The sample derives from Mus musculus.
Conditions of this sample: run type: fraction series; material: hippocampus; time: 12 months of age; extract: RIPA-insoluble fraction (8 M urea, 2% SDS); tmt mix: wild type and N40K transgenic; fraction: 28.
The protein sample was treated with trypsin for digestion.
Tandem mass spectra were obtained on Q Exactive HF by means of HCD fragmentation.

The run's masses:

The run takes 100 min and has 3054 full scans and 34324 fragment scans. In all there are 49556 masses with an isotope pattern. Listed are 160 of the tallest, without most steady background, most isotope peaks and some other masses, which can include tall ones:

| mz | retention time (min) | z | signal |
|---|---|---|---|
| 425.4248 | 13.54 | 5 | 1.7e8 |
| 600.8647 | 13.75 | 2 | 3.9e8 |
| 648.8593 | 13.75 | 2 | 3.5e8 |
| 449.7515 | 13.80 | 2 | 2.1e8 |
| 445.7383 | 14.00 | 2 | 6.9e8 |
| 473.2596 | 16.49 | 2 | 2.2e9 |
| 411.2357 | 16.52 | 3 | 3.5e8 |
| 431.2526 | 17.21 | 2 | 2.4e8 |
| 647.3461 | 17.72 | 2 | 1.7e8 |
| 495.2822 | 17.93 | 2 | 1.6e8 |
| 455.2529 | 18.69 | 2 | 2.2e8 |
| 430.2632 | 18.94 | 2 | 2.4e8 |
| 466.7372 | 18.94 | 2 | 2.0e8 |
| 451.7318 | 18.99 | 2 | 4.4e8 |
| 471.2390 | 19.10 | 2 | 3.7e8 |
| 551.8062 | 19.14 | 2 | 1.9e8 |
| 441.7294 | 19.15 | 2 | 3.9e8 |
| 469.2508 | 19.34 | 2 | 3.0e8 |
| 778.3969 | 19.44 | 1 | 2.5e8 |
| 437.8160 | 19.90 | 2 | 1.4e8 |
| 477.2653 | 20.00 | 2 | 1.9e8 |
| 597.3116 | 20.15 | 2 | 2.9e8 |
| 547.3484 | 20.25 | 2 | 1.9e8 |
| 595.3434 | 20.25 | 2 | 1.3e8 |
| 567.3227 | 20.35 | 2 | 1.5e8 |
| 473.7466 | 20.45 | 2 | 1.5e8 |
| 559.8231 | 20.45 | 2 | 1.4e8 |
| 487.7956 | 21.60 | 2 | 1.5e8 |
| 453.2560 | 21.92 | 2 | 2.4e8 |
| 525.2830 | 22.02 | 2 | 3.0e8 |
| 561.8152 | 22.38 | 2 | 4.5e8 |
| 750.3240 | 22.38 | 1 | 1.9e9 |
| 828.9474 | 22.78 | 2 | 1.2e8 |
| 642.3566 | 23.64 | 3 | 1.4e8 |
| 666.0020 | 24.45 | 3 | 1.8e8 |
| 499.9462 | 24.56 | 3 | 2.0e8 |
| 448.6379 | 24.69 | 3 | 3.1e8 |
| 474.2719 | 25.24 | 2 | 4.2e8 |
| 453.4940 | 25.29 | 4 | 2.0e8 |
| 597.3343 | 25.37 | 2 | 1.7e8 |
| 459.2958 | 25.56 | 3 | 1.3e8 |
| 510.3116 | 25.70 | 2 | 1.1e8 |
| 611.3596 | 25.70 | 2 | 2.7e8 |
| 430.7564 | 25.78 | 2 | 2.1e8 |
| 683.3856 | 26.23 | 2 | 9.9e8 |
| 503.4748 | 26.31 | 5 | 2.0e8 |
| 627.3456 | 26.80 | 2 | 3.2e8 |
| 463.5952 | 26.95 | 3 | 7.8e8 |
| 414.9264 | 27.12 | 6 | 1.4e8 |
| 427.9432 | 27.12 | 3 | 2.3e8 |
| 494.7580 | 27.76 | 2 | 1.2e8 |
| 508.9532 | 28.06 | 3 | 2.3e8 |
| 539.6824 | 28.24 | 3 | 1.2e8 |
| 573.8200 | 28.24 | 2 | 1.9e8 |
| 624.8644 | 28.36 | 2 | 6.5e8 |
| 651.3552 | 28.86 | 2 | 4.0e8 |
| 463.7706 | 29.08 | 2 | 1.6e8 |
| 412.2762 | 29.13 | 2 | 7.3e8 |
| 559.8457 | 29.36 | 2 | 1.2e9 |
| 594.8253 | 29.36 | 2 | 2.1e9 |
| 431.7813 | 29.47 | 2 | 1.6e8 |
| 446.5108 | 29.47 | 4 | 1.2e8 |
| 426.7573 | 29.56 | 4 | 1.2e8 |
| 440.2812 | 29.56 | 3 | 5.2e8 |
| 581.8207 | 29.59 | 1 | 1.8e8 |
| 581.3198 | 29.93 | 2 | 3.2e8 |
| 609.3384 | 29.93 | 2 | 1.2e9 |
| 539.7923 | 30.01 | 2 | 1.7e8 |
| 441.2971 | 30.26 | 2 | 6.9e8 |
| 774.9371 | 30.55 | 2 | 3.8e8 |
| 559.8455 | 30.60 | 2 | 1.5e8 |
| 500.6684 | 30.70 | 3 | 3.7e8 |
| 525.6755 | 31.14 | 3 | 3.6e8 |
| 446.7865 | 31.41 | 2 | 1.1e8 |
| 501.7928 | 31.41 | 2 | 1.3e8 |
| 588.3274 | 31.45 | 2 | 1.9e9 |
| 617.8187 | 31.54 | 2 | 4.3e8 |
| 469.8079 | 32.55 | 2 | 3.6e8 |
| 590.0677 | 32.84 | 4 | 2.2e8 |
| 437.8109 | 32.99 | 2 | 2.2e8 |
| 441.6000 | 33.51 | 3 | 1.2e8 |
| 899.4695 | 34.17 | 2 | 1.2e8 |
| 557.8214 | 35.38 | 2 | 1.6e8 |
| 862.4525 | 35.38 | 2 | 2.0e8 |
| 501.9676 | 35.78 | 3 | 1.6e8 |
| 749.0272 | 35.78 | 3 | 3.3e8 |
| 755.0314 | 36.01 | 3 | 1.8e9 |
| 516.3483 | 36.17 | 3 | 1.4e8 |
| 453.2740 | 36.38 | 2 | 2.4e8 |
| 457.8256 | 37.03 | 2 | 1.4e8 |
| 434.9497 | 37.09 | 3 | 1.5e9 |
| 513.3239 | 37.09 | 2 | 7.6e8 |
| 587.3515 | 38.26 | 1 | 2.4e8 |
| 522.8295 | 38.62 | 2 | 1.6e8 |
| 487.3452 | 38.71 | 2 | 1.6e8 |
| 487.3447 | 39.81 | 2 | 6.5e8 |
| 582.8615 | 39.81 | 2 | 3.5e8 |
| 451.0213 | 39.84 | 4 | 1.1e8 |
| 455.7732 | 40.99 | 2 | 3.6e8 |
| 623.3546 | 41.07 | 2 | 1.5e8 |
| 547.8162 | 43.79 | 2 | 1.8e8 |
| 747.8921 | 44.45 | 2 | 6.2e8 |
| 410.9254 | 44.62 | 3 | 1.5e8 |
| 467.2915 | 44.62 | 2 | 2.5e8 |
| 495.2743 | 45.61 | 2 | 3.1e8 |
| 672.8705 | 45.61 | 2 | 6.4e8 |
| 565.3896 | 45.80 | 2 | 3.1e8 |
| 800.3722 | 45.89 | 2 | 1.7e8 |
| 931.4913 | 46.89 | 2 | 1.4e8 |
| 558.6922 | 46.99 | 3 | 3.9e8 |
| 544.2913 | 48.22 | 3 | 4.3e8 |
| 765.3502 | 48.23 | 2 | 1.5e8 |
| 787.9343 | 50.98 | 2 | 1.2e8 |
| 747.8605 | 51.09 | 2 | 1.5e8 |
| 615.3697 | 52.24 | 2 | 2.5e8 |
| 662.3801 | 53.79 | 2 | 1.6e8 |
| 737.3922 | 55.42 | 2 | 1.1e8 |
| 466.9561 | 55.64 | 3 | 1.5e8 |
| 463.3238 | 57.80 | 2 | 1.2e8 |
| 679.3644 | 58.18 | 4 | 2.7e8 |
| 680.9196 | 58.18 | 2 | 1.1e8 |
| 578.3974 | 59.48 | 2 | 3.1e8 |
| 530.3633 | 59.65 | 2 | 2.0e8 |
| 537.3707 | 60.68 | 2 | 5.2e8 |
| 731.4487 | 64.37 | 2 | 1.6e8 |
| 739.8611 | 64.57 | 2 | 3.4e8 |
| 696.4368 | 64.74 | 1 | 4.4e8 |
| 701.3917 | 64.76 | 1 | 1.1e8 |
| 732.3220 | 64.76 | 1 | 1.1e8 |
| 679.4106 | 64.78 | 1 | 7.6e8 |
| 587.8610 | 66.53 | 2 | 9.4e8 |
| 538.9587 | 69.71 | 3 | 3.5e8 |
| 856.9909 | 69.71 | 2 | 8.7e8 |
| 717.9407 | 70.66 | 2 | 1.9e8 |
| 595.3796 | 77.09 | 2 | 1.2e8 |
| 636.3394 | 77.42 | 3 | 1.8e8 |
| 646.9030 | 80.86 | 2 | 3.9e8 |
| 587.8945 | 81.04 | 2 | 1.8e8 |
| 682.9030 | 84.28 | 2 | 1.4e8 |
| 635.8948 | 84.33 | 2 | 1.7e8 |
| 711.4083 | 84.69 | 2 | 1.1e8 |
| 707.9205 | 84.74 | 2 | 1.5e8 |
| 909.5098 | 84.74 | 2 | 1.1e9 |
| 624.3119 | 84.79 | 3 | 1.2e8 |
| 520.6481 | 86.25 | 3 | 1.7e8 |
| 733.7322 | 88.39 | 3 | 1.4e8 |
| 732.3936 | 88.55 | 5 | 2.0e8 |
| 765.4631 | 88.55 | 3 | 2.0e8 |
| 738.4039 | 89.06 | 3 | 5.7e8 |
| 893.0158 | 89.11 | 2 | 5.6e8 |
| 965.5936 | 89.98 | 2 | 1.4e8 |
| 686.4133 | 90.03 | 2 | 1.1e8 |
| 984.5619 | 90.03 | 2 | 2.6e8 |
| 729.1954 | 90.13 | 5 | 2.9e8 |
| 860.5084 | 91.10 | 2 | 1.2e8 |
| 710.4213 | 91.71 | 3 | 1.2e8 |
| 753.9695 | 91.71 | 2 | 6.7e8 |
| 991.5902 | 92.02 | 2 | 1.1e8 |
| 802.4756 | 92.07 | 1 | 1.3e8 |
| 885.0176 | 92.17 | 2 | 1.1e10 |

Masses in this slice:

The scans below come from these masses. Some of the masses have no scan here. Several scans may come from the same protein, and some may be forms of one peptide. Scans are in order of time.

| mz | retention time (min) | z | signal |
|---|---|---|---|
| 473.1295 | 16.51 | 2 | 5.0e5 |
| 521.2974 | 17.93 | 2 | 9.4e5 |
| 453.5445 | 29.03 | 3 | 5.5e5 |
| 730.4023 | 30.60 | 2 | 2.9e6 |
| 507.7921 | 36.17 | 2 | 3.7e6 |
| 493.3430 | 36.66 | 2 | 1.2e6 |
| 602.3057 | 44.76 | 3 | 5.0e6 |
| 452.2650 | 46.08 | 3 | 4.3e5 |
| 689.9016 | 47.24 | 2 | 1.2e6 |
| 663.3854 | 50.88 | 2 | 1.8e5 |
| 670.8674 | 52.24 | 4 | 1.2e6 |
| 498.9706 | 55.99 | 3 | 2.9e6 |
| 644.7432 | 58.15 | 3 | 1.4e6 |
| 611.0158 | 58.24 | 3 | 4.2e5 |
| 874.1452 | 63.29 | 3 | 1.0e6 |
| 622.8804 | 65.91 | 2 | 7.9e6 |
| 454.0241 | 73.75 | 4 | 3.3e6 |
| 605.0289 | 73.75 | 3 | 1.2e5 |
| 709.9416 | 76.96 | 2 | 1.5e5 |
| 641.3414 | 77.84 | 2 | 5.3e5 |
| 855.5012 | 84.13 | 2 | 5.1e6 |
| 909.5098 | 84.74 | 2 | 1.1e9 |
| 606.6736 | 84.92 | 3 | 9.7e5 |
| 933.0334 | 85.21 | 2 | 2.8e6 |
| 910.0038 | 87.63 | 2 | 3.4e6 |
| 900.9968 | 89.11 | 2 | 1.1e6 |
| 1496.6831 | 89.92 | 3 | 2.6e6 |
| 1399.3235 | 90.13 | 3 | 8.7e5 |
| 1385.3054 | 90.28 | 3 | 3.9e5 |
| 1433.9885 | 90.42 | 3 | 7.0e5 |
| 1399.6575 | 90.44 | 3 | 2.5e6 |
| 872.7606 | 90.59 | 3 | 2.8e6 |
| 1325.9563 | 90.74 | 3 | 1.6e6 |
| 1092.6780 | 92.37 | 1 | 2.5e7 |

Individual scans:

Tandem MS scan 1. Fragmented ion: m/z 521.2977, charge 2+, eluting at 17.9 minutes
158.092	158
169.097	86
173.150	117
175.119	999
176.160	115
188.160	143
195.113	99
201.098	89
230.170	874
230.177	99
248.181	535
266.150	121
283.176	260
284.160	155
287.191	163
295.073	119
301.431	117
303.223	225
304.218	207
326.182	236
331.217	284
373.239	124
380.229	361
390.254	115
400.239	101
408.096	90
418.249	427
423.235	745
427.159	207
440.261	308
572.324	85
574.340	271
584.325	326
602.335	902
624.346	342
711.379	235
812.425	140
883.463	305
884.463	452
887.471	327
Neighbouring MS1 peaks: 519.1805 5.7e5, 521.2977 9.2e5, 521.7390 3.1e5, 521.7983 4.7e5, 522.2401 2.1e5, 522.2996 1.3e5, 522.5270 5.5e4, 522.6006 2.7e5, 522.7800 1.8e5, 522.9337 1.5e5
Rank 1: (+229.16)-TSPSPPAR, probability 0.95
Ion assignments:
  158.092 y1-17
  169.097 internal-PA
  175.119 y1
  195.113 internal-PP
  230.170 cleaved tag
  266.150 internal-PPA
  303.223 a1
  326.182 y3-17
  331.217 b1
  390.254 a2
  400.239 b2-18
  418.249 b2
  423.235 y4-17
  440.261 y4
  574.340 a4
  584.325 b4-18
  602.335 b4
  624.346 y6
  711.379 y7

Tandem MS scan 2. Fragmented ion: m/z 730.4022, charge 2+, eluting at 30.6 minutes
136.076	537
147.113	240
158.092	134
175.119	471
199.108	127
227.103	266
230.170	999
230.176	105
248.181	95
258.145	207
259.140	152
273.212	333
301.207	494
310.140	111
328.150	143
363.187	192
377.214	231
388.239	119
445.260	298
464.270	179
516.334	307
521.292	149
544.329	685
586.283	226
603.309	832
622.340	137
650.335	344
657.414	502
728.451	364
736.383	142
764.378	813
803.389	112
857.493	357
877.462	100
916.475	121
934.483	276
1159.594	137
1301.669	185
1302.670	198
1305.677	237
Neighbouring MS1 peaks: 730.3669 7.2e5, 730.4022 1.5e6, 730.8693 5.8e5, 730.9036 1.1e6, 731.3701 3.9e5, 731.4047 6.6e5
Rank 1: (+229.16)-ASGVIAEPETTR, probability 0.99
Ion assignments:
  158.092 y1-17
  175.119 y1
  199.108 internal-EP-28
  227.103 internal-EP
  230.170 cleaved tag
  259.140 y2-17
  273.212 a1
  301.207 b1
  310.140 internal-PET-18
  328.150 internal-PET
  377.214 y3
  388.239 b2
  445.260 b3
  516.334 a4
  544.329 b4
  586.283 y5-17
  603.309 y5
  657.414 b5
  728.451 b6
  803.389 y7
  857.493 b7
  916.475 y8
  1159.594 y11

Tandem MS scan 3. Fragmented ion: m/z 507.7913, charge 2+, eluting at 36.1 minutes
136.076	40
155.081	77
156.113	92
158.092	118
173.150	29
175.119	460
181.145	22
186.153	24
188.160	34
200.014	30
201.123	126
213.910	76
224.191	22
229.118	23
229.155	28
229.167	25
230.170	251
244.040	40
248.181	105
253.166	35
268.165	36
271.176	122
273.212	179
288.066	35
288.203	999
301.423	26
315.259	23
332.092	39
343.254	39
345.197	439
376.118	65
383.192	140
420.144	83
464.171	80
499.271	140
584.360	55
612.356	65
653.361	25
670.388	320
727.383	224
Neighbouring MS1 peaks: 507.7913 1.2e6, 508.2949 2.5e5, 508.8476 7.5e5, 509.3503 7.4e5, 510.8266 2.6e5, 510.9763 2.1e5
Rank 1: (+229.16)-DPGLDLR, probability 0.99
Ion assignments:
  155.081 internal-PG
  158.092 y1-17
  175.119 y1
  201.123 internal-LD-28
  229.118 internal-LD
  230.170 cleaved tag
  268.165 internal-PGL
  271.176 y2-17
  288.203 y2
  345.197 b1
  383.192 internal-PGLD
  499.271 b3
  584.360 a4
  612.356 b4
  653.361 y6-17
  670.388 y6
  727.383 b5

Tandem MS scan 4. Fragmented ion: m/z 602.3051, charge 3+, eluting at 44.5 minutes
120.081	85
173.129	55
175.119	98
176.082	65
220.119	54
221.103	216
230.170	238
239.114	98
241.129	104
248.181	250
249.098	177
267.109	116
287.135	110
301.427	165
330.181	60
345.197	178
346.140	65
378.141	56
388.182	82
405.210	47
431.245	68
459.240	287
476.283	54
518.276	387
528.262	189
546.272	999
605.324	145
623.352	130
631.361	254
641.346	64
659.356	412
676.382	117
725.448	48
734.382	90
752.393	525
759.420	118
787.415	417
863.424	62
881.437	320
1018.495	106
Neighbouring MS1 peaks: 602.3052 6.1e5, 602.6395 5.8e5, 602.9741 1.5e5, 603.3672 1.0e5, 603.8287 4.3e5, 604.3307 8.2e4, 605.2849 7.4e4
Rank 1: (+229.16)-DNSIQHEFSLTRE, probability 0.99
Ion assignments:
  120.081 imm(F)
  230.170 cleaved tag
  239.114 internal-HE-28
  249.098 internal-HE-18
  267.109 internal-HE
  287.135 y2-17
  345.197 b1
  388.182 y3-17
  405.210 y3
  431.245 a2
  459.240 b2
  518.276 a3
  528.262 b3-18
  546.272 b3
  605.324 y5
  631.361 a4
  641.346 b4-18
  659.356 b4
  734.382 y6-18
  752.393 y6
  759.420 a5
  787.415 b5
  863.424 y7-18
  881.437 y7
  1018.495 y8

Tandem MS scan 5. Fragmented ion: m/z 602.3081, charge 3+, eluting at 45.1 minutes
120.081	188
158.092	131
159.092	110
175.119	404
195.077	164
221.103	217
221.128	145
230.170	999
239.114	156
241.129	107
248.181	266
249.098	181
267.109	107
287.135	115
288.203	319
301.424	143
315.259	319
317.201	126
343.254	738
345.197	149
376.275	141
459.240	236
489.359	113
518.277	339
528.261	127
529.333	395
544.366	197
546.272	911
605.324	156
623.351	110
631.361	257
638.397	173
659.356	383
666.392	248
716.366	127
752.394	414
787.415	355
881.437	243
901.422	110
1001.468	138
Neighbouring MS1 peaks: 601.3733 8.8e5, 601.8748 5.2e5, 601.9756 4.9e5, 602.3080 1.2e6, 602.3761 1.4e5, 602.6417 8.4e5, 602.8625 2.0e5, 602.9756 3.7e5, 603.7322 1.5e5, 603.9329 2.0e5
The same precursor as scan 4. The peaks in common include scan 4's b1, b2, b3, b4, b5, y5, y6 and y7.
Rank 1: (+229.16)-DNSIQHEFSLTRE, probability 0.99
Ion assignments:
  120.081 imm(F)
  230.170 cleaved tag
  287.135 y2-17
  317.201 a1
  345.197 b1
  459.240 b2
  518.277 a3
  528.261 b3-18
  546.272 b3
  605.324 y5
  631.361 a4
  659.356 b4
  752.394 y6
  787.415 b5
  881.437 y7
  1001.468 y8-17

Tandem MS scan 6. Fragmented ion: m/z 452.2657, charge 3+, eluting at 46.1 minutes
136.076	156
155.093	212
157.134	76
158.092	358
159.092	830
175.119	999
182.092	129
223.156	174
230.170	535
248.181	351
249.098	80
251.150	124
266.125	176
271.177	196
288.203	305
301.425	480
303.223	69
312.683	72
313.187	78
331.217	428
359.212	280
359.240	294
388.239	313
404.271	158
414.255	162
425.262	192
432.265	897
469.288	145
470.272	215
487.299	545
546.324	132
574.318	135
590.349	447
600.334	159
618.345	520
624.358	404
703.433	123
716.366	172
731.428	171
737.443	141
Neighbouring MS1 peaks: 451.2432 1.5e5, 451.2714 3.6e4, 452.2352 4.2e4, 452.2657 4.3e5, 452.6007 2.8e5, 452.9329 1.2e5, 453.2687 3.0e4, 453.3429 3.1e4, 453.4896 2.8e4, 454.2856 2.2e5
Rank 1: (+229.16)-TTWLHQALR, probability 0.99
Ion assignments:
  158.092 y1-17
  159.092 imm(W)
  175.119 y1
  223.156 internal-LH-28
  230.170 cleaved tag
  251.150 internal-LH
  266.125 internal-HQ
  271.177 y2-17
  288.203 y2
  303.223 a1
  312.683 y5^2
  313.187 internal-QAL
  331.217 b1
  359.240 y3
  404.271 a2
  414.255 b2-18
  432.265 b2
  469.288 y4-18
  470.272 y4-17
  487.299 y4
  590.349 a3
  600.334 b3-18
  618.345 b3
  624.358 y5
  703.433 a4
  731.428 b4
  737.443 y6

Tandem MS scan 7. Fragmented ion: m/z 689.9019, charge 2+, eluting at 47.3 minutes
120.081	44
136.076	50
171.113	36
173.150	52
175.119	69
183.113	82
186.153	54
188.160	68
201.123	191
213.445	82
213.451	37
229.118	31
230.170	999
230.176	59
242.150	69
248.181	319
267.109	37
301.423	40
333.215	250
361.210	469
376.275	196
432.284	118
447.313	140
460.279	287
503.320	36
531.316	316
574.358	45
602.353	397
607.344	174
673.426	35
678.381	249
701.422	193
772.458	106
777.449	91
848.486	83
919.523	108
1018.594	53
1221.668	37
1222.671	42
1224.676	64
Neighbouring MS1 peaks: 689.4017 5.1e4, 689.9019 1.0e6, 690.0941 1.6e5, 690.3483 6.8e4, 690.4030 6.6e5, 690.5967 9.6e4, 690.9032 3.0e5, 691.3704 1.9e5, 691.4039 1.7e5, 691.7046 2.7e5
Rank 1: (+229.16)-MVAAVAC(+57.02)AK(+229.16), probability 0.99
Ion assignments:
  171.113 internal-VA
  230.170 cleaved tag
  242.150 internal-VAA
  333.215 a1
  361.210 b1
  376.275 y1
  432.284 a2
  447.313 y2
  460.279 b2
  503.320 a3
  531.316 b3
  574.358 a4
  602.353 b4
  607.344 y3
  673.426 a5
  678.381 y4
  701.422 b5
  772.458 b6
  777.449 y5
  848.486 y6
  919.523 y7
  1018.594 y8

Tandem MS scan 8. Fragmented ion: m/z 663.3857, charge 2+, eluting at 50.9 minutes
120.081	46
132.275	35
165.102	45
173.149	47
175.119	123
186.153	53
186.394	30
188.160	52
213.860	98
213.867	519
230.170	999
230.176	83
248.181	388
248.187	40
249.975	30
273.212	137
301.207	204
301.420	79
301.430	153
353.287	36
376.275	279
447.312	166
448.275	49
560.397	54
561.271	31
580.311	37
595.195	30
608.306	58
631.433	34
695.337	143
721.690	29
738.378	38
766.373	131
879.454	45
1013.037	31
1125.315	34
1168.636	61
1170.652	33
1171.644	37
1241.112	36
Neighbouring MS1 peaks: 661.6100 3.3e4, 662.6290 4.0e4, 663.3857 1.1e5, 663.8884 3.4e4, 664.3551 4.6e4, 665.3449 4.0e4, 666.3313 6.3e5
Rank 1: (+229.16)-AFC(+57.02)SALAK(+229.16), probability 0.90
Ion assignments:
  120.081 imm(F)
  230.170 cleaved tag
  273.212 a1
  301.207 b1
  376.275 y1
  447.312 y2
  448.275 b2
  560.397 y3
  580.311 a3
  608.306 b3
  631.433 y4
  695.337 b4
  738.378 a5
  766.373 b5
  879.454 b6

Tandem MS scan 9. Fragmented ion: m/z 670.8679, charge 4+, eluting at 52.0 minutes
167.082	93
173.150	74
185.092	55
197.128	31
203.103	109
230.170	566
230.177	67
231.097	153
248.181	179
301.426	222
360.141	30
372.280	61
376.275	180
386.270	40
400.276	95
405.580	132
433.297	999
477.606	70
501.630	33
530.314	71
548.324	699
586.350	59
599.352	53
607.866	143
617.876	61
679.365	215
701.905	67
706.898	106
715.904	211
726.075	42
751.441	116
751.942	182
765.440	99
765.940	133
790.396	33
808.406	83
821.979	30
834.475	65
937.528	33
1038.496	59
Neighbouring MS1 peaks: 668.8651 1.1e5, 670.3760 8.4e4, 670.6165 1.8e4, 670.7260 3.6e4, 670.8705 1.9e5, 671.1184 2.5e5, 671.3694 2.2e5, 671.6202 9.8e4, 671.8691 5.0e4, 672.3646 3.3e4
Rank 1: (+229.16)-RAEVGK(+229.16)DESVITEEMN(+0.98)GK(+229.16), probability 0.99
Ion assignments:
  203.103 internal-TE-28
  230.170 cleaved tag
  231.097 internal-TE
  360.141 internal-TEE
  376.275 y1
  386.270 b1
  405.580 b7^3
  433.297 y2
  477.606 b9^3
  530.314 y3-18
  548.324 y3
  586.350 b3
  599.352 b7-17^2
  607.866 b7^2
  679.365 y4
  706.898 b9-18^2
  715.904 b9^2
  765.440 b10^2
  765.940 b10^2 isotope
  790.396 y5-18
  808.406 y5
  821.979 b11^2
  1038.496 y7

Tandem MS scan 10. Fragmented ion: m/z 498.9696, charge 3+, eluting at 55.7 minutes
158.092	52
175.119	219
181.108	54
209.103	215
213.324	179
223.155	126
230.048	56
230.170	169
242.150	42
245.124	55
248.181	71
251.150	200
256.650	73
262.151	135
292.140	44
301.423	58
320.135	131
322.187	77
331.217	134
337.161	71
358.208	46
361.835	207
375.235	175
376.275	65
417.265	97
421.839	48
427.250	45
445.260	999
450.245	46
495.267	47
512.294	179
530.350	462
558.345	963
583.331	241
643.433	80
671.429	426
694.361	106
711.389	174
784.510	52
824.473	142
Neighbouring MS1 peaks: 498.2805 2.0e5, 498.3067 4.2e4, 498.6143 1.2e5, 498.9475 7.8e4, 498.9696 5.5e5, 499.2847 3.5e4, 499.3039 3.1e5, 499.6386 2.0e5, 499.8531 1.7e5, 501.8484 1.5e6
Rank 1: (+229.16)-TNLLLQAHLSR, probability 0.99
Ion assignments:
  158.092 y1-17
  175.119 y1
  181.108 internal-AH-28
  209.103 internal-AH
  223.155 internal-HL-28
  230.170 cleaved tag
  242.150 internal-LQ
  245.124 y2-17
  251.150 internal-HL
  256.650 y4^2
  262.151 y2
  322.187 internal-AHL
  331.217 b1
  337.161 internal-QAH
  358.208 y3-17
  375.235 y3
  417.265 a2
  427.250 b2-18
  445.260 b2
  450.245 internal-LQAH
  495.267 y4-17
  512.294 y4
  530.350 a3
  558.345 b3
  583.331 y5
  643.433 a4
  671.429 b4
  694.361 y6-17
  711.389 y6
  784.510 b5
  824.473 y7

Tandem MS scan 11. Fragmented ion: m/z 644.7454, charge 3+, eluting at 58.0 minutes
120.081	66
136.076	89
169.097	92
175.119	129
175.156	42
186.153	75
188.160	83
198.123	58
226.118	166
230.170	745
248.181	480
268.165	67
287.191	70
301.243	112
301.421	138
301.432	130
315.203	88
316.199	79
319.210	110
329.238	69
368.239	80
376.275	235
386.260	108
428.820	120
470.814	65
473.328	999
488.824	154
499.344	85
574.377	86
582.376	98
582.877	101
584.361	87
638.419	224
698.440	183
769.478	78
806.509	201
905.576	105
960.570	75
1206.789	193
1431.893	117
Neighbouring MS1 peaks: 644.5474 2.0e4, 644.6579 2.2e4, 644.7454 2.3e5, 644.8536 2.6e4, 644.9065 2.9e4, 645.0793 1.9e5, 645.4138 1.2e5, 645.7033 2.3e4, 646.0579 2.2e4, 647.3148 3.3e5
Rank 1: (+229.16)-GVLRPAVLQAPQPK(+229.16), probability 0.99
Ion assignments:
  169.097 internal-PA
  198.123 internal-PQ-28
  226.118 internal-PQ
  230.170 cleaved tag
  268.165 internal-PAV
  287.191 b1
  368.239 b5-17^2
  376.275 y1
  386.260 b2
  473.328 y2
  499.344 b3
  582.376 b9^2
  582.877 b9^2 isotope
  584.361 y3-17
  638.419 b4-17
  698.440 y4
  769.478 y5
  806.509 b6-17
  905.576 b7-17

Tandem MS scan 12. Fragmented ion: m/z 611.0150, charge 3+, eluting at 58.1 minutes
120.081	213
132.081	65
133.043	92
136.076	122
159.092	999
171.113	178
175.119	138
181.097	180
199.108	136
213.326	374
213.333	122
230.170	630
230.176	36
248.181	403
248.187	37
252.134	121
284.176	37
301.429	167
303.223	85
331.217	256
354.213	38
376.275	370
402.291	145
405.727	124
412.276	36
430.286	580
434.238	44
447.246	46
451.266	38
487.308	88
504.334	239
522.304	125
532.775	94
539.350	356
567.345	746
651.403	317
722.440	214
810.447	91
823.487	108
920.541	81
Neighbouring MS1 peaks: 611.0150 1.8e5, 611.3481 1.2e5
Rank 1: (+229.16)-TVHWGTPTAFQK(+229.16), probability 0.99
Ion assignments:
  120.081 imm(F)
  159.092 imm(W)
  171.113 internal-TP-28
  181.097 internal-TP-18
  199.108 internal-TP
  230.170 cleaved tag
  284.176 b3^2
  303.223 a1
  331.217 b1
  376.275 y1
  402.291 a2
  405.727 b5^2
  412.276 b2-18
  430.286 b2
  447.246 b6-18^2
  487.308 y2-17
  504.334 y2
  539.350 a3
  567.345 b3
  651.403 y3
  722.440 y4
  810.447 b5
  823.487 y5
  920.541 y6

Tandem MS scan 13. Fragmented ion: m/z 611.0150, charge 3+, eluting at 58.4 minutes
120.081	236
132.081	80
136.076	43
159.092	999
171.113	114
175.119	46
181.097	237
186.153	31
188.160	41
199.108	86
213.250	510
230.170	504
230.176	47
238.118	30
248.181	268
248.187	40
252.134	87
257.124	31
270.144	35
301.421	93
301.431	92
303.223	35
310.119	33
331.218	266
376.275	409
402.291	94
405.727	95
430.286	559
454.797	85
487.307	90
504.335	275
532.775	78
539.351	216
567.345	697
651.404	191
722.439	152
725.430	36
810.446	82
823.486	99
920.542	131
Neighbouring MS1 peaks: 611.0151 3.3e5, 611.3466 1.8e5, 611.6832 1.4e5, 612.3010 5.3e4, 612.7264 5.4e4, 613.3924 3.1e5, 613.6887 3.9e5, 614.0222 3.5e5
Same precursor as scan 12 and at about the same time. Recurring here: scan 12's b5, b5^2, y1, y2, y3, y4, y5 and y6.
Rank 1: (+229.16)-TVHWGTPTAFQK(+229.16), probability 0.99
Ion assignments:
  120.081 imm(F)
  159.092 imm(W)
  171.113 internal-TP-28
  181.097 internal-TP-18
  199.108 internal-TP
  230.170 cleaved tag
  252.134 internal-PTA-18
  270.144 internal-PTA
  303.223 a1
  331.218 b1
  376.275 y1
  402.291 a2
  405.727 b5^2
  430.286 b2
  487.307 y2-17
  504.335 y2
  539.351 a3
  567.345 b3
  651.404 y3
  722.439 y4
  810.446 b5
  823.486 y5
  920.542 y6

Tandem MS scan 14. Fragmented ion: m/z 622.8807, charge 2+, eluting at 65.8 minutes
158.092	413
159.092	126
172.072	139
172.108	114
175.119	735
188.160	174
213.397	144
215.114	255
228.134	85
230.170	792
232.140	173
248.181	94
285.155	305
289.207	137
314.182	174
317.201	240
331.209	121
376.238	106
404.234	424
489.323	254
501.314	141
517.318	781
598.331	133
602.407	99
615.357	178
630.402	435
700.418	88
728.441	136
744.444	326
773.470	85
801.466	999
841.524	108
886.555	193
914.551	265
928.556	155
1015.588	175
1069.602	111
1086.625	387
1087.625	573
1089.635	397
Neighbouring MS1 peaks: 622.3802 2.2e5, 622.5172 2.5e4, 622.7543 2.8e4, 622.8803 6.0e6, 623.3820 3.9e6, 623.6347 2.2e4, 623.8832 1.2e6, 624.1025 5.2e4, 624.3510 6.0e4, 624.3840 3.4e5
Rank 1: (+229.16)-SSLINGLVGR, probability 0.99
Ion assignments:
  158.092 y1-17
  172.072 internal-NG
  175.119 y1
  215.114 y2-17
  228.134 internal-IN
  230.170 cleaved tag
  232.140 y2
  285.155 internal-ING
  289.207 a1
  314.182 y3-17
  317.201 b1
  331.209 y3
  376.238 a2
  404.234 b2
  489.323 a3
  501.314 y5
  517.318 b3
  598.331 y6-17
  602.407 a4
  615.357 y6
  630.402 b4
  728.441 y7
  744.444 b5
  773.470 a6
  801.466 b6
  841.524 y8
  886.555 a7
  914.551 b7
  928.556 y9

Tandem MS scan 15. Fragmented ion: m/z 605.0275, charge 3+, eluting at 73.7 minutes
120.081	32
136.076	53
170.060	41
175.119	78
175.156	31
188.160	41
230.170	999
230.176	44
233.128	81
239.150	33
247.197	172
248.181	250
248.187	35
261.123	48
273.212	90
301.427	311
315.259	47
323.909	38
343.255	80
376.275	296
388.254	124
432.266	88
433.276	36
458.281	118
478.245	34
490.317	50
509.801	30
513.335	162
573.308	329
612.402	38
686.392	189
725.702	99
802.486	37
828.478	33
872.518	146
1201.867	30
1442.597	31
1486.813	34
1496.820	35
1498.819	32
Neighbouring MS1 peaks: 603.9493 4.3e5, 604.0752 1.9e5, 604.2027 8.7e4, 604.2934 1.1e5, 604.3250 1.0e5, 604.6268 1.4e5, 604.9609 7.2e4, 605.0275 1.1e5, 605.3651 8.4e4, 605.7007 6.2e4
Rank 1: (+229.16)-LDDLVRPYVHK(+229.16), probability 0.99
Ion assignments:
  136.076 imm(Y)
  230.170 cleaved tag
  315.259 a1
  343.255 b1
  376.275 y1
  458.281 b2
  513.335 y2
  573.308 b3
  612.402 y3
  686.392 b4
  872.518 y5

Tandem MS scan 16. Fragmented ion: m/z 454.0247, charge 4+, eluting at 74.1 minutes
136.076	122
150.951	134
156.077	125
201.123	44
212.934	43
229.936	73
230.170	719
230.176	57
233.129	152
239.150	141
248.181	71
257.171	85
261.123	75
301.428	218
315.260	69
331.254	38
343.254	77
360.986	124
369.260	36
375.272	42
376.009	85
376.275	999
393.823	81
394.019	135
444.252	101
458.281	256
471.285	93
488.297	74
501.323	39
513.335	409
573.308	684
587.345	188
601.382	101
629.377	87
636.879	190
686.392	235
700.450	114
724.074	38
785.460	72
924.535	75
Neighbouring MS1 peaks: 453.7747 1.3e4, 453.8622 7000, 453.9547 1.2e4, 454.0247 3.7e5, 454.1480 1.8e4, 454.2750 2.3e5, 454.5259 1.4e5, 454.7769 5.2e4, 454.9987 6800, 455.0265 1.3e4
The same neutral mass as scan 15, in a different charge state and at about the same time. The peaks in common include that scan's b1, b2, b3, b4, y1 and y2.
Rank 1: (+229.16)-LDDLVRPYVHK(+229.16), probability 0.99
Ion assignments:
  136.076 imm(Y)
  230.170 cleaved tag
  233.129 internal-PY-28
  257.171 y2^2
  261.123 internal-PY
  315.260 a1
  343.254 b1
  369.260 internal-LVR
  376.275 y1
  458.281 b2
  471.285 b6^2
  513.335 y2
  573.308 b3
  686.392 b4
  785.460 b5
  924.535 b6-17

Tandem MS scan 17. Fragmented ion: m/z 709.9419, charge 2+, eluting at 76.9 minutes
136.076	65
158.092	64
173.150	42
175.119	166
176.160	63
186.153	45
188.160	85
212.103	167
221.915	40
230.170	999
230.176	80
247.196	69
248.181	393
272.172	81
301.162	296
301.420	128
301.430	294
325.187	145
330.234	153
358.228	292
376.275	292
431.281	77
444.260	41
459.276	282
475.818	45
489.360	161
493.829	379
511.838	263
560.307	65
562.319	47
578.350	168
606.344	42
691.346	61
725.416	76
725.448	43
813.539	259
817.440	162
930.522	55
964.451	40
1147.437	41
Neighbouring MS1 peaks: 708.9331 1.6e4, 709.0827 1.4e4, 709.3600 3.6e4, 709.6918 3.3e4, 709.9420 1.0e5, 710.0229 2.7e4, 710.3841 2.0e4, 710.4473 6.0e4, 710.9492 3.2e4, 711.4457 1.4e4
Rank 1: (+229.16)-QTFPNILK(+229.16), probability 0.99
Ion assignments:
  230.170 cleaved tag
  325.187 internal-PNI
  330.234 a1
  358.228 b1
  376.275 y1
  431.281 a2
  459.276 b2
  489.360 y2
  578.350 a3
  606.344 b3
  813.539 y5
  817.440 b5
  930.522 b6

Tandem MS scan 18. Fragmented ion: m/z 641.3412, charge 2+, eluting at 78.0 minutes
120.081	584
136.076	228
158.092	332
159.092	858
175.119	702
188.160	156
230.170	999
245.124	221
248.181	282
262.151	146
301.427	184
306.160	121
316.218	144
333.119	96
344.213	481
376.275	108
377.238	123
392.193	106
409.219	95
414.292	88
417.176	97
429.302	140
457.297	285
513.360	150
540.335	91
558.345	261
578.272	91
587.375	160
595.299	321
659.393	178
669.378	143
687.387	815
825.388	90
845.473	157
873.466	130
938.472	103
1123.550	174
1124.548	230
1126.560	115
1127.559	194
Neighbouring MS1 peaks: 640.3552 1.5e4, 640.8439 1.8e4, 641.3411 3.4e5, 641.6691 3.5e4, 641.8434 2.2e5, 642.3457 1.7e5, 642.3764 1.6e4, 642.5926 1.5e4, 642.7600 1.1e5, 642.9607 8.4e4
Rank 1: (+229.16)-NLTEWFSR, probability 0.99
Ion assignments:
  120.081 imm(F)
  158.092 y1-17
  159.092 imm(W)
  175.119 y1
  230.170 cleaved tag
  245.124 y2-17
  262.151 y2
  316.218 a1
  344.213 b1
  392.193 y3-17
  409.219 y3
  417.176 internal-TEW
  429.302 a2
  457.297 b2
  540.335 b3-18
  558.345 b3
  578.272 y4-17
  595.299 y4
  659.393 a4
  669.378 b4-18
  687.387 b4
  825.388 y6
  845.473 a5
  873.466 b5
  938.472 y7

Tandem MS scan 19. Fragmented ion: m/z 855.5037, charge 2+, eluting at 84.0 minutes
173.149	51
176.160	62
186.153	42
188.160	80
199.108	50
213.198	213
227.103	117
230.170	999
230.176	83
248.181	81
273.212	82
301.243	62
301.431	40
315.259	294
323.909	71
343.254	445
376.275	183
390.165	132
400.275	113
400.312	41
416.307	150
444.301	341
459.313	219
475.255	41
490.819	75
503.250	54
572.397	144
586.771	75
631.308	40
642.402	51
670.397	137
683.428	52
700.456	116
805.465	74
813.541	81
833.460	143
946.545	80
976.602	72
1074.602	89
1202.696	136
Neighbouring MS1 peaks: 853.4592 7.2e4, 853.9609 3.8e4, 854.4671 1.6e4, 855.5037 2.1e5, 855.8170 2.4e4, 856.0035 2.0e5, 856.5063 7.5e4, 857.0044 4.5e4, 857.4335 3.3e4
Rank 1: (+229.16)-LTPEYLQLM(+15.99)K(+229.16), probability 0.99
Ion assignments:
  230.170 cleaved tag
  315.259 a1
  343.254 b1
  376.275 y1
  390.165 internal-PEY
  416.307 a2
  444.301 b2
  459.313 y2-64
  503.250 internal-PEYL
  572.397 y3-64
  631.308 internal-PEYLQ
  642.402 a4
  670.397 b4
  700.456 y4-64
  805.465 a5
  813.541 y5-64
  833.460 b5
  946.545 b6
  976.602 y6-64
  1074.602 b7
  1202.696 y8-64

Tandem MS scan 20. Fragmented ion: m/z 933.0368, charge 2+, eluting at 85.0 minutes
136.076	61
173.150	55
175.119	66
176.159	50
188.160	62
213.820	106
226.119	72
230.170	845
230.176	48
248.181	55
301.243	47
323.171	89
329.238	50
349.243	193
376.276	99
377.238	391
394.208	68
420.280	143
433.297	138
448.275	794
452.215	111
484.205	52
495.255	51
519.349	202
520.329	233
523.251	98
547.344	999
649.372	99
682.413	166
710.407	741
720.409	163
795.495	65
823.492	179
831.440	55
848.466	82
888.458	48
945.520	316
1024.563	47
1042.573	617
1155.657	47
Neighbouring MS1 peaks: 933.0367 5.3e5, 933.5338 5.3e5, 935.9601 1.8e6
Rank 1: (+229.16)-FAVYLPPQAESGK(+229.16), probability 0.99
Ion assignments:
  136.076 imm(Y)
  226.119 internal-PQ
  230.170 cleaved tag
  323.171 internal-PPQ
  349.243 a1
  376.276 y1
  377.238 b1
  394.208 internal-PPQA
  420.280 a2
  433.297 y2
  448.275 b2
  519.349 a3
  520.329 y3
  523.251 internal-PPQAE
  547.344 b3
  649.372 y4
  682.413 a4
  710.407 b4
  720.409 y5
  795.495 a5
  823.492 b5
  831.440 y6-17
  848.466 y6
  945.520 y7
  1024.563 y8-18
  1042.573 y8
  1155.657 y9

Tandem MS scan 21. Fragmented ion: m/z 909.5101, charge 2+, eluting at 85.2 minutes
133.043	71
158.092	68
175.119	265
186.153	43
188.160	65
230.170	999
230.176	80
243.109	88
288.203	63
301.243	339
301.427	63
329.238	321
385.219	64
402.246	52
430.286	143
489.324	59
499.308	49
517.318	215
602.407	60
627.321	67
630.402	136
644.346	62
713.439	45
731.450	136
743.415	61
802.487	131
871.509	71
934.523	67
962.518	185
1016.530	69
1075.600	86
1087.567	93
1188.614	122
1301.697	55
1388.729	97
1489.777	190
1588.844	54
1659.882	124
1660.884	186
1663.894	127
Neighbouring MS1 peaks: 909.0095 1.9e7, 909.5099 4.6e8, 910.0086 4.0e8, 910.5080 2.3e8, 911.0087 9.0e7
Rank 1: (+229.16)-VTSLTAC(+57.02)LVNQNLR, probability 0.99
Ion assignments:
  133.043 imm(C(cam))
  158.092 y1-17
  175.119 y1
  230.170 cleaved tag
  243.109 internal-NQ
  288.203 y2
  301.243 a1
  329.238 b1
  385.219 y3-17
  402.246 y3
  430.286 b2
  489.324 a3
  499.308 b3-18
  517.318 b3
  602.407 a4
  627.321 y5-17
  630.402 b4
  644.346 y5
  713.439 b5-18
  731.450 b5
  743.415 y6
  802.487 b6
  934.523 a7
  962.518 b7
  1016.530 y8
  1075.600 b8
  1087.567 y9
  1188.614 y10
  1301.697 y11
  1388.729 y12
  1489.777 y13

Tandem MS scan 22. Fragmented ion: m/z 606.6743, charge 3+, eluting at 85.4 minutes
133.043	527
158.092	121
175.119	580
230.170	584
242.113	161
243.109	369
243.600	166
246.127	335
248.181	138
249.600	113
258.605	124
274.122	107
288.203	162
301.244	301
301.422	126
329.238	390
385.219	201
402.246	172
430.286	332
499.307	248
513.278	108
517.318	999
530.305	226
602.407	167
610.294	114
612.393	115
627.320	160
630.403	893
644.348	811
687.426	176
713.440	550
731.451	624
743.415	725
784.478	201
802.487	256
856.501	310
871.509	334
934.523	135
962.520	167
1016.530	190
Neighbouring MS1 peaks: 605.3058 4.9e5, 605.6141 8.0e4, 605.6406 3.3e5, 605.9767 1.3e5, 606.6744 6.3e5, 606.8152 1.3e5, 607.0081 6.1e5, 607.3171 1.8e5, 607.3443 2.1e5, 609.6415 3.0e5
The same neutral mass as scan 21, at another charge and at about the same time. Shared peaks include scan 21's b6, b7, y1, y2, y3, y5, y6 and y8.
Rank 1: (+229.16)-VTSLTAC(+57.02)LVNQNLR, probability 0.99
Ion assignments:
  133.043 imm(C(cam))
  158.092 y1-17
  175.119 y1
  230.170 cleaved tag
  243.109 internal-NQ
  246.127 internal-C(+57.02)L-28
  274.122 internal-C(+57.02)L
  288.203 y2
  301.244 a1
  329.238 b1
  385.219 y3-17
  402.246 y3
  430.286 b2
  499.307 b3-18
  513.278 y4-17
  517.318 b3
  530.305 y4
  602.407 a4
  612.393 b4-18
  627.320 y5-17
  630.403 b4
  644.348 y5
  713.440 b5-18
  731.451 b5
  743.415 y6
  784.478 b6-18
  802.487 b6
  856.501 y7
  934.523 a7
  962.520 b7
  1016.530 y8

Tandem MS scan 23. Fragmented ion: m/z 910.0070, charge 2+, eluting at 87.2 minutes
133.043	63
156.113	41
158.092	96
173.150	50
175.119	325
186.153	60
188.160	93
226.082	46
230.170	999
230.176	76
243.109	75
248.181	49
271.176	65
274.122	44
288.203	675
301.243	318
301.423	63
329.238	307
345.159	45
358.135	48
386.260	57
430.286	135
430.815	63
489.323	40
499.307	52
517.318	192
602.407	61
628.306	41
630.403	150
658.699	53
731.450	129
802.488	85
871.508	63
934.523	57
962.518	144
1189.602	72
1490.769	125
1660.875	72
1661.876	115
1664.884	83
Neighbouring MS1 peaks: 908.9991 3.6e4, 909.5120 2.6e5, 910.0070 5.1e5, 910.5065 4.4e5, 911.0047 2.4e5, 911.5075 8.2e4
Compared with scan 21, the neutral mass is about 0.99 Da heavier. Recurring here: that scan's b2, b3, b4, b5, b6, b7, y1 and y2. Moved by the same mass: that scan's y10 to 1189.602, y13 to 1490.769.
Rank 1: (+229.16)-VTSLTAC(+57.02)LVNQN(+0.98)LR, probability 0.98
Ion assignments:
  133.043 imm(C(cam))
  158.092 y1-17
  175.119 y1
  230.170 cleaved tag
  243.109 internal-NQ
  271.176 y2-17
  274.122 internal-C(+57.02)L
  288.203 y2
  301.243 a1
  329.238 b1
  345.159 internal-AC(+57.02)L
  358.135 internal-NQN(+0.98)
  430.286 b2
  489.323 a3
  499.307 b3-18
  517.318 b3
  602.407 a4
  628.306 y5-17
  630.403 b4
  731.450 b5
  802.488 b6
  934.523 a7
  962.518 b7
  1189.602 y10
  1490.769 y13

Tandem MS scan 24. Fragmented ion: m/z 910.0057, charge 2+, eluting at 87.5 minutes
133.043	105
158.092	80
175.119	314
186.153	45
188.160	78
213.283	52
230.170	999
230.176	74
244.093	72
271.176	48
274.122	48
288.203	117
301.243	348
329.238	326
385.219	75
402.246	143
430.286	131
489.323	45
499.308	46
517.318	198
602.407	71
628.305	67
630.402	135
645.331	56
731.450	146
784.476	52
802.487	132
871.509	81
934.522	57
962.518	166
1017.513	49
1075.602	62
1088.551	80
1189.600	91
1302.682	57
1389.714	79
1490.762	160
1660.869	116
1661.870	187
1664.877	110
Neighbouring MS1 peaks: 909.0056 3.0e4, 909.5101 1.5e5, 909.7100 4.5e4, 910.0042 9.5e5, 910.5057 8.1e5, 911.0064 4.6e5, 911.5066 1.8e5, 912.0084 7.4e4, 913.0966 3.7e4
The same precursor as scan 23 and at about the same time. A modification may sit on another residue here, which would move the fragments between the two sites. Recurring here: that scan's b4, b5, b6, b7, y1, y2, y10 and y13.
Rank 1: (+229.16)-VTSLTAC(+57.02)LVNQ(+0.98)NLR, probability 0.85; alternatively (+229.16)-VTSLTAC(+57.02)LVN(+0.98)QNLR, probability 0.15
Ion assignments, assuming the first:
  133.043 imm(C(cam))
  158.092 y1-17
  175.119 y1
  230.170 cleaved tag
  244.093 internal-NQ(+0.98)
  271.176 y2-17
  274.122 internal-C(+57.02)L
  288.203 y2
  301.243 a1
  329.238 b1
  385.219 y3-17
  402.246 y3
  430.286 b2
  489.323 a3
  499.308 b3-18
  517.318 b3
  602.407 a4
  628.305 y5-17
  630.402 b4
  645.331 y5
  731.450 b5
  784.476 b6-18
  802.487 b6
  934.522 a7
  962.518 b7
  1017.513 y8
  1075.602 b8
  1088.551 y9
  1189.600 y10
  1302.682 y11
  1389.714 y12
  1490.762 y13

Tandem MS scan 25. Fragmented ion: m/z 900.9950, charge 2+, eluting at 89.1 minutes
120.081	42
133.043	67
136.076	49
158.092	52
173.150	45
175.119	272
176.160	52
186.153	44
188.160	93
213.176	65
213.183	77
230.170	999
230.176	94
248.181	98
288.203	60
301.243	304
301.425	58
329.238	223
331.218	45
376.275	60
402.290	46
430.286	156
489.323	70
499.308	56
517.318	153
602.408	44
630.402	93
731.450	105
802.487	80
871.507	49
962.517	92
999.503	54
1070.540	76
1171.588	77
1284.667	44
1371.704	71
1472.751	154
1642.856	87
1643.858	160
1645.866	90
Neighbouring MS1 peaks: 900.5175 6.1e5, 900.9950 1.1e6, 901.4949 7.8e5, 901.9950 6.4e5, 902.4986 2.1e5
Rank 1: (+229.16)-VTSLTAC(+57.02)LVNQN(-17.03)LR, probability 0.35; alternatively (+229.16)-VTSLTAC(+57.02)LVN(-17.03)QNLR, probability 0.35; alternatively (+229.16)-VTSLTAC(+57.02)LVNQ(-17.03)NLR, probability 0.05
Ion assignments, assuming the first:
  133.043 imm(C(cam))
  158.092 y1-17
  175.119 y1
  230.170 cleaved tag
  288.203 y2
  301.243 a1
  329.238 b1
  402.290 a2
  430.286 b2
  489.323 a3
  499.308 b3-18
  517.318 b3
  602.408 a4
  630.402 b4
  731.450 b5
  802.487 b6
  962.517 b7
  999.503 y8
  1070.540 y9
  1171.588 y10
  1284.667 y11
  1371.704 y12
  1472.751 y13

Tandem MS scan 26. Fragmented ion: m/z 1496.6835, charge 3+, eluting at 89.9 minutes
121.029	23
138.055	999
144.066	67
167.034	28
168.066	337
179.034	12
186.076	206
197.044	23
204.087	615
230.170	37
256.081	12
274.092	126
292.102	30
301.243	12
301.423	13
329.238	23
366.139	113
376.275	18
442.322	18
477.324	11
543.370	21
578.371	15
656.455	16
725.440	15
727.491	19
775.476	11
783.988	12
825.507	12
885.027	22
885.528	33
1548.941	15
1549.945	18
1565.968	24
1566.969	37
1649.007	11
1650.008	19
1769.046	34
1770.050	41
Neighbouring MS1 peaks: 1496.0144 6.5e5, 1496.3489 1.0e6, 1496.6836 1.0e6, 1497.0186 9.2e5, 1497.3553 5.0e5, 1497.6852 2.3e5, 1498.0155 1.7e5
Rank 1: (+229.16)-VLTLANFTTK(+229.16), glycosylated (about 2920 Da of glycan, composition uncertain), taking the precursor as the M+2 isotope peak, probability 0.90
Ion assignments:
  138.055 HexNAc fragment oxonium
  144.066 HexNAc fragment oxonium
  168.066 HexNAc-2H2O oxonium
  186.076 HexNAc-H2O oxonium
  204.087 HexNAc oxonium
  230.170 cleaved tag
  274.092 NeuAc-H2O oxonium
  292.102 NeuAc oxonium
  301.243 a1
  329.238 b1
  366.139 HexHexNAc oxonium
  376.275 y1
  442.322 b2
  477.324 y2
  543.370 b3
  578.371 y3
  656.455 b4
  725.440 y4
  727.491 b5
  885.027 Y1^2
  885.528 Y1^2 isotope
  1565.968 Y0
  1566.969 Y0 isotope
  1769.046 Y1
  1770.050 Y1 isotope

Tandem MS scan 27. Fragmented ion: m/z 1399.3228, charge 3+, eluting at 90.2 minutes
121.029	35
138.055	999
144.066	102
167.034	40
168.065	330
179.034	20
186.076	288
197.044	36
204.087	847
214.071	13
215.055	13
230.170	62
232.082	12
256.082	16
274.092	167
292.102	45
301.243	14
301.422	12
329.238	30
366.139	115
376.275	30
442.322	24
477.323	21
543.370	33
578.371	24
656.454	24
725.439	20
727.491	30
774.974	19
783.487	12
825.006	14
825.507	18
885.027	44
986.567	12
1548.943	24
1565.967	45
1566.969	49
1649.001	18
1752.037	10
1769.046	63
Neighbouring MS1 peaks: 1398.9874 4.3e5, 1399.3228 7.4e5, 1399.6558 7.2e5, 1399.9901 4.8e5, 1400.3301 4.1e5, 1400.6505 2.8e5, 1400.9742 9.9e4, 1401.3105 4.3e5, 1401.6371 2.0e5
Rank 1: (+229.16)-VLTLANFTTK(+229.16) carrying about 2629 Da of N-glycan of unsettled composition, taking the precursor as the M+1 isotope peak, probability 0.90
Ion assignments:
  138.055 HexNAc fragment oxonium
  144.066 HexNAc fragment oxonium
  168.065 HexNAc-2H2O oxonium
  186.076 HexNAc-H2O oxonium
  204.087 HexNAc oxonium
  230.170 cleaved tag
  301.243 a1
  329.238 b1
  366.139 HexHexNAc oxonium
  376.275 y1
  442.322 b2
  477.323 y2
  543.370 b3
  578.371 y3
  656.454 b4
  725.439 y4
  727.491 b5
  783.487 Y0^2
  885.027 Y1^2
  986.567 Y2^2
  1565.967 Y0
  1566.969 Y0 isotope
  1769.046 Y1

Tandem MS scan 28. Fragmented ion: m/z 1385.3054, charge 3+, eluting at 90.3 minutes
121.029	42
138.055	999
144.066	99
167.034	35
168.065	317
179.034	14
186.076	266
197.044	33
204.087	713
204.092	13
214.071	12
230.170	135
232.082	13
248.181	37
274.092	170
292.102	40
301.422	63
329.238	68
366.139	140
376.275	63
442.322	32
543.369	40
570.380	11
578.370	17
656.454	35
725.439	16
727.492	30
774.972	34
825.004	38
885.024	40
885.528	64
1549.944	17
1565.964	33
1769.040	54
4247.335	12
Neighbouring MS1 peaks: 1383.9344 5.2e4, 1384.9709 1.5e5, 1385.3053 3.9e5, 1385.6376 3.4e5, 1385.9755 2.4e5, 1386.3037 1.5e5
Rank 1: (+229.16)-VLTLANFTTK(+229.16) plus an N-glycan near 2588 Da; its composition is open, probability 0.90
Ion assignments:
  138.055 HexNAc fragment oxonium
  144.066 HexNAc fragment oxonium
  168.065 HexNAc-2H2O oxonium
  186.076 HexNAc-H2O oxonium
  204.087 HexNAc oxonium
  230.170 cleaved tag
  329.238 b1
  366.139 HexHexNAc oxonium
  376.275 y1
  442.322 b2
  543.369 b3
  578.370 y3
  656.454 b4
  725.439 y4
  727.492 b5
  885.024 Y1^2
  885.528 Y1^2 isotope
  1565.964 Y0
  1769.040 Y1

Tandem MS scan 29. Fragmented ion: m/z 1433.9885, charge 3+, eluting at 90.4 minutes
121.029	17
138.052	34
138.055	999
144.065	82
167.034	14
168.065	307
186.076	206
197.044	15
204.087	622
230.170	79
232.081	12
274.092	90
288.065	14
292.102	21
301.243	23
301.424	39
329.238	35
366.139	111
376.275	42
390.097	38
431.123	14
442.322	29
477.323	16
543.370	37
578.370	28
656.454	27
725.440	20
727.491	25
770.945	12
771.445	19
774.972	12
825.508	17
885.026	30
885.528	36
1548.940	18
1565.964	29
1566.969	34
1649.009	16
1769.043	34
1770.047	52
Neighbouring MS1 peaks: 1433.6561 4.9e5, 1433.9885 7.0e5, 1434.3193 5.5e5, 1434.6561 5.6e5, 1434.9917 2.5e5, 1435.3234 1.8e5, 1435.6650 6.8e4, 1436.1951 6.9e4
Rank 1: (+229.16)-VLTLAN(+2731.96)FTTK(+229.16) selected as M+2, probability 0.90
Ion assignments:
  138.055 HexNAc fragment oxonium
  144.065 HexNAc fragment oxonium
  168.065 HexNAc-2H2O oxonium
  186.076 HexNAc-H2O oxonium
  204.087 HexNAc oxonium
  230.170 cleaved tag
  274.092 NeuAc-H2O oxonium
  292.102 NeuAc oxonium
  301.243 a1
  329.238 b1
  366.139 HexHexNAc oxonium
  376.275 y1
  442.322 b2
  477.323 y2
  543.370 b3
  578.370 y3
  656.454 b4
  725.440 y4
  727.491 b5
  885.026 Y1^2
  885.528 Y1^2 isotope
  1565.964 Y0
  1566.969 Y0 isotope
  1769.043 Y1
  1770.047 Y1 isotope

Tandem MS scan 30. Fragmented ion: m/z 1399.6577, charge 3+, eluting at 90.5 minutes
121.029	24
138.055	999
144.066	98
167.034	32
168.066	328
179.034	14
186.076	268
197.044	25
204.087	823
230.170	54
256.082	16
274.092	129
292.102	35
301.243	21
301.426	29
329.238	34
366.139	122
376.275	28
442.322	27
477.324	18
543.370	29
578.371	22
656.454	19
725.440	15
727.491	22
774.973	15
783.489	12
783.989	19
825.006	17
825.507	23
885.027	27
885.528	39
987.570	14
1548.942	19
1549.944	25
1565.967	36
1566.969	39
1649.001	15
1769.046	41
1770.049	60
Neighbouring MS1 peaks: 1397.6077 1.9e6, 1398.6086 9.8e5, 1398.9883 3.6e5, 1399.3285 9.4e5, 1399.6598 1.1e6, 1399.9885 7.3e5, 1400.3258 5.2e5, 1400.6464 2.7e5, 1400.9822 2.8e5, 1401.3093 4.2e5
Rank 1: (+229.16)-VLTLANFTTK(+229.16) plus an N-glycan near 2629 Da; its composition is open, taking the precursor as the M+2 isotope peak, probability 0.90
Ion assignments:
  138.055 HexNAc fragment oxonium
  144.066 HexNAc fragment oxonium
  168.066 HexNAc-2H2O oxonium
  186.076 HexNAc-H2O oxonium
  204.087 HexNAc oxonium
  230.170 cleaved tag
  301.243 a1
  329.238 b1
  366.139 HexHexNAc oxonium
  376.275 y1
  442.322 b2
  477.324 y2
  543.370 b3
  578.371 y3
  656.454 b4
  725.440 y4
  727.491 b5
  783.489 Y0^2
  783.989 Y0^2 isotope
  885.027 Y1^2
  885.528 Y1^2 isotope
  1565.967 Y0
  1566.969 Y0 isotope
  1769.046 Y1
  1770.049 Y1 isotope

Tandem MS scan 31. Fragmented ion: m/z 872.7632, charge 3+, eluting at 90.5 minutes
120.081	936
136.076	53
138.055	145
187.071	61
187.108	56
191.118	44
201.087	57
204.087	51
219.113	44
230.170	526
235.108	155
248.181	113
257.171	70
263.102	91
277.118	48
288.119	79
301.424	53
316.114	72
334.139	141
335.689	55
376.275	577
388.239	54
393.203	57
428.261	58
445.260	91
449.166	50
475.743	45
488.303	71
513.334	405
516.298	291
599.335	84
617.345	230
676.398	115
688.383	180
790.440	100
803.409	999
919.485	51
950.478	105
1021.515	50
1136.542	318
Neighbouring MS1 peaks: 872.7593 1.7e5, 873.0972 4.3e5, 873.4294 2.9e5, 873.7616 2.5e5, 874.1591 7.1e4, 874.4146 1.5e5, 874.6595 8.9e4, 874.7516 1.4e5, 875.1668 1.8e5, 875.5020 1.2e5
Rank 1: (+229.16)-GTGATADFADVAEDFENYHK(+229.16), probability 0.99
Ion assignments:
  120.081 imm(F)
  136.076 imm(Y)
  187.071 internal-AD
  191.118 internal-FA-28
  201.087 internal-AE
  219.113 internal-FA
  230.170 cleaved tag
  235.108 internal-DF-28
  257.171 y2^2
  263.102 internal-DF
  277.118 internal-FE
  288.119 internal-TAD
  316.114 internal-AED
  334.139 internal-ADF
  376.275 y1
  388.239 b2
  445.260 b3
  449.166 internal-DFAD
  488.303 a4
  513.334 y2
  516.298 b4
  599.335 b5-18
  617.345 b5
  676.398 y3
  688.383 b6
  790.440 y4
  803.409 b7
  919.485 y5
  950.478 b8
  1021.515 b9
  1136.542 b10

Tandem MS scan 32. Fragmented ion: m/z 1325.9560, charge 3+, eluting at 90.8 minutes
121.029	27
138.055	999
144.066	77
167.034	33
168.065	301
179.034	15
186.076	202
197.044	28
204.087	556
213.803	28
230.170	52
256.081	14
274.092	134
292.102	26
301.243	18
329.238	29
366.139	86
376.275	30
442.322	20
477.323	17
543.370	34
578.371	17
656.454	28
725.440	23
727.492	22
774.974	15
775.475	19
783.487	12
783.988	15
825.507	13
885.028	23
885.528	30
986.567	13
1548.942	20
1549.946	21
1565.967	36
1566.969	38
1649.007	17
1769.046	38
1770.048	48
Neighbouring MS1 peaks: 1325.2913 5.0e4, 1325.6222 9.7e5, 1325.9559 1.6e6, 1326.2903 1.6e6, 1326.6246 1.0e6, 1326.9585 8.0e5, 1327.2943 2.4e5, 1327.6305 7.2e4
Rank 1: (+229.16)-VLTLANFTTK(+229.16) plus an N-glycan near 2409 Da; its composition is open, taking the precursor as the M+1 isotope peak, probability 0.90
Ion assignments:
  138.055 HexNAc fragment oxonium
  144.066 HexNAc fragment oxonium
  168.065 HexNAc-2H2O oxonium
  186.076 HexNAc-H2O oxonium
  204.087 HexNAc oxonium
  230.170 cleaved tag
  274.092 NeuAc-H2O oxonium
  292.102 NeuAc oxonium
  301.243 a1
  329.238 b1
  366.139 HexHexNAc oxonium
  376.275 y1
  442.322 b2
  477.323 y2
  543.370 b3
  578.371 y3
  656.454 b4
  725.440 y4
  727.492 b5
  783.487 Y0^2
  783.988 Y0^2 isotope
  885.028 Y1^2
  885.528 Y1^2 isotope
  986.567 Y2^2
  1565.967 Y0
  1566.969 Y0 isotope
  1769.046 Y1
  1770.048 Y1 isotope

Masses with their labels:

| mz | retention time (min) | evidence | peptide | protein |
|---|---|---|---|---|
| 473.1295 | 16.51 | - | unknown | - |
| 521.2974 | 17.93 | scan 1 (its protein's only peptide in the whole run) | (+229.16)-TSPSPPAR | Ccdc177 (rests on one peptide) |
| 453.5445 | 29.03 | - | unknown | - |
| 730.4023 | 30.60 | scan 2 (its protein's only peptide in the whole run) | (+229.16)-ASGVIAEPETTR | Ppm1k (rests on one peptide) |
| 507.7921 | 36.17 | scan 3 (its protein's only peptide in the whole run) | (+229.16)-DPGLDLR | Ester hydrolase C11orf54 homolog (Q91V76) (rests on one peptide) |
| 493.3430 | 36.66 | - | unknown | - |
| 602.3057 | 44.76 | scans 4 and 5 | (+229.16)-DNSIQHEFSLTRE | Thy1 |
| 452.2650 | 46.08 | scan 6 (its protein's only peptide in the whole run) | (+229.16)-TTWLHQALR | Ctbp1 (rests on one peptide) |
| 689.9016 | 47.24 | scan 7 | (+229.16)-MVAAVAC(+57.02)AK(+229.16) | Mccc2 |
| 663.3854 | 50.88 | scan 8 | (+229.16)-AFC(+57.02)SALAK(+229.16) | - |
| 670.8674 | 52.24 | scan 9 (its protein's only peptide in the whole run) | (+229.16)-RAEVGK(+229.16)DESVITEEMN(+0.98)GK(+229.16) | Epb41l2 (rests on one peptide) |
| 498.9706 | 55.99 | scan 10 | (+229.16)-TNLLLQAHLSR | Snrnp200 |
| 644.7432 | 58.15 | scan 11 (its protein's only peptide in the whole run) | (+229.16)-GVLRPAVLQAPQPK(+229.16) | Ranbp3 (rests on one peptide) |
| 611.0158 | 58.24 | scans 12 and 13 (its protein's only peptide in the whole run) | (+229.16)-TVHWGTPTAFQK(+229.16) | Xpnpep2 (rests on one peptide) |
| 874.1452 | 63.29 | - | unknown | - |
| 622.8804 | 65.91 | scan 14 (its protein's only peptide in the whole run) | (+229.16)-SSLINGLVGR | Gnl1 (rests on one peptide) |
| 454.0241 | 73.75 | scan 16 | (+229.16)-LDDLVRPYVHK(+229.16) | Sf3b1 |
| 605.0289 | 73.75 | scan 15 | (+229.16)-LDDLVRPYVHK(+229.16) | Sf3b1 |
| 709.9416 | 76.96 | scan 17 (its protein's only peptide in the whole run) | (+229.16)-QTFPNILK(+229.16) | Plekhm3 (rests on one peptide) |
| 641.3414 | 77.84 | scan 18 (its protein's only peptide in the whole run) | (+229.16)-NLTEWFSR | Nlrx1 (rests on one peptide) |
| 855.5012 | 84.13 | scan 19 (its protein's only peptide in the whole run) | (+229.16)-LTPEYLQLM(+15.99)K(+229.16) | Erlin2 (rests on one peptide) |
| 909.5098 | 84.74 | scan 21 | (+229.16)-VTSLTAC(+57.02)LVNQNLR | Thy1 |
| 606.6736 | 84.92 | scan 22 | (+229.16)-VTSLTAC(+57.02)LVNQNLR | Thy1 |
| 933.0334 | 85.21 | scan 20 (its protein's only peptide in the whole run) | (+229.16)-FAVYLPPQAESGK(+229.16) | Esd (rests on one peptide) |
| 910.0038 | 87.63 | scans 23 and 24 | (+229.16)-VTSLTAC(+57.02)LVNQN(+0.98)LR | Thy1 |
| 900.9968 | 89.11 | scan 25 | (+229.16)-VTSLTAC(+57.02)LVNQN(-17.03)LR (only a guess) | Thy1, if the peptide is right |
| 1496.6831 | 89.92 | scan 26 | (+229.16)-VLTLANFTTK(+229.16), glycosylated (about 2920 Da of glycan, composition uncertain), taking the precursor as the M+2 isotope peak | Thy1 |
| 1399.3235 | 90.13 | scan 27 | (+229.16)-VLTLANFTTK(+229.16) plus an N-glycan near 2629 Da; its composition is open, taking the precursor as the M+1 isotope peak | Thy1 |
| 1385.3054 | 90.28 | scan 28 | (+229.16)-VLTLANFTTK(+229.16) carrying about 2588 Da of N-glycan of unsettled composition | Thy1 |
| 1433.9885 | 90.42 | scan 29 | (+229.16)-VLTLAN(+2731.96)FTTK(+229.16) selected as M+2 | Thy1 |
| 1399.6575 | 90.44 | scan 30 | (+229.16)-VLTLANFTTK(+229.16) with an N-glycan of about 2629 Da, composition not settled, taking the precursor as the M+2 isotope peak | Thy1 |
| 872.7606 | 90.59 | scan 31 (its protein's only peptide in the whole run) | (+229.16)-GTGATADFADVAEDFENYHK(+229.16) | Neto1 (rests on one peptide) |
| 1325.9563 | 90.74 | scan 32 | (+229.16)-VLTLANFTTK(+229.16) with an N-glycan of about 2409 Da, composition not settled, taking the precursor as the M+1 isotope peak | Thy1 |
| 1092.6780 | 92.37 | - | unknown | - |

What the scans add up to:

- Scans 4, 5, 21, 22, 23, 24, 26, 27, 28, 29, 30 and 32: 3 peptides of Thy-1 membrane glycoprotein (Thy1, P01831). These scans cover residues 22-35, 46-58 and 89-98 of its 162 residues. Scan 25 may belong here too.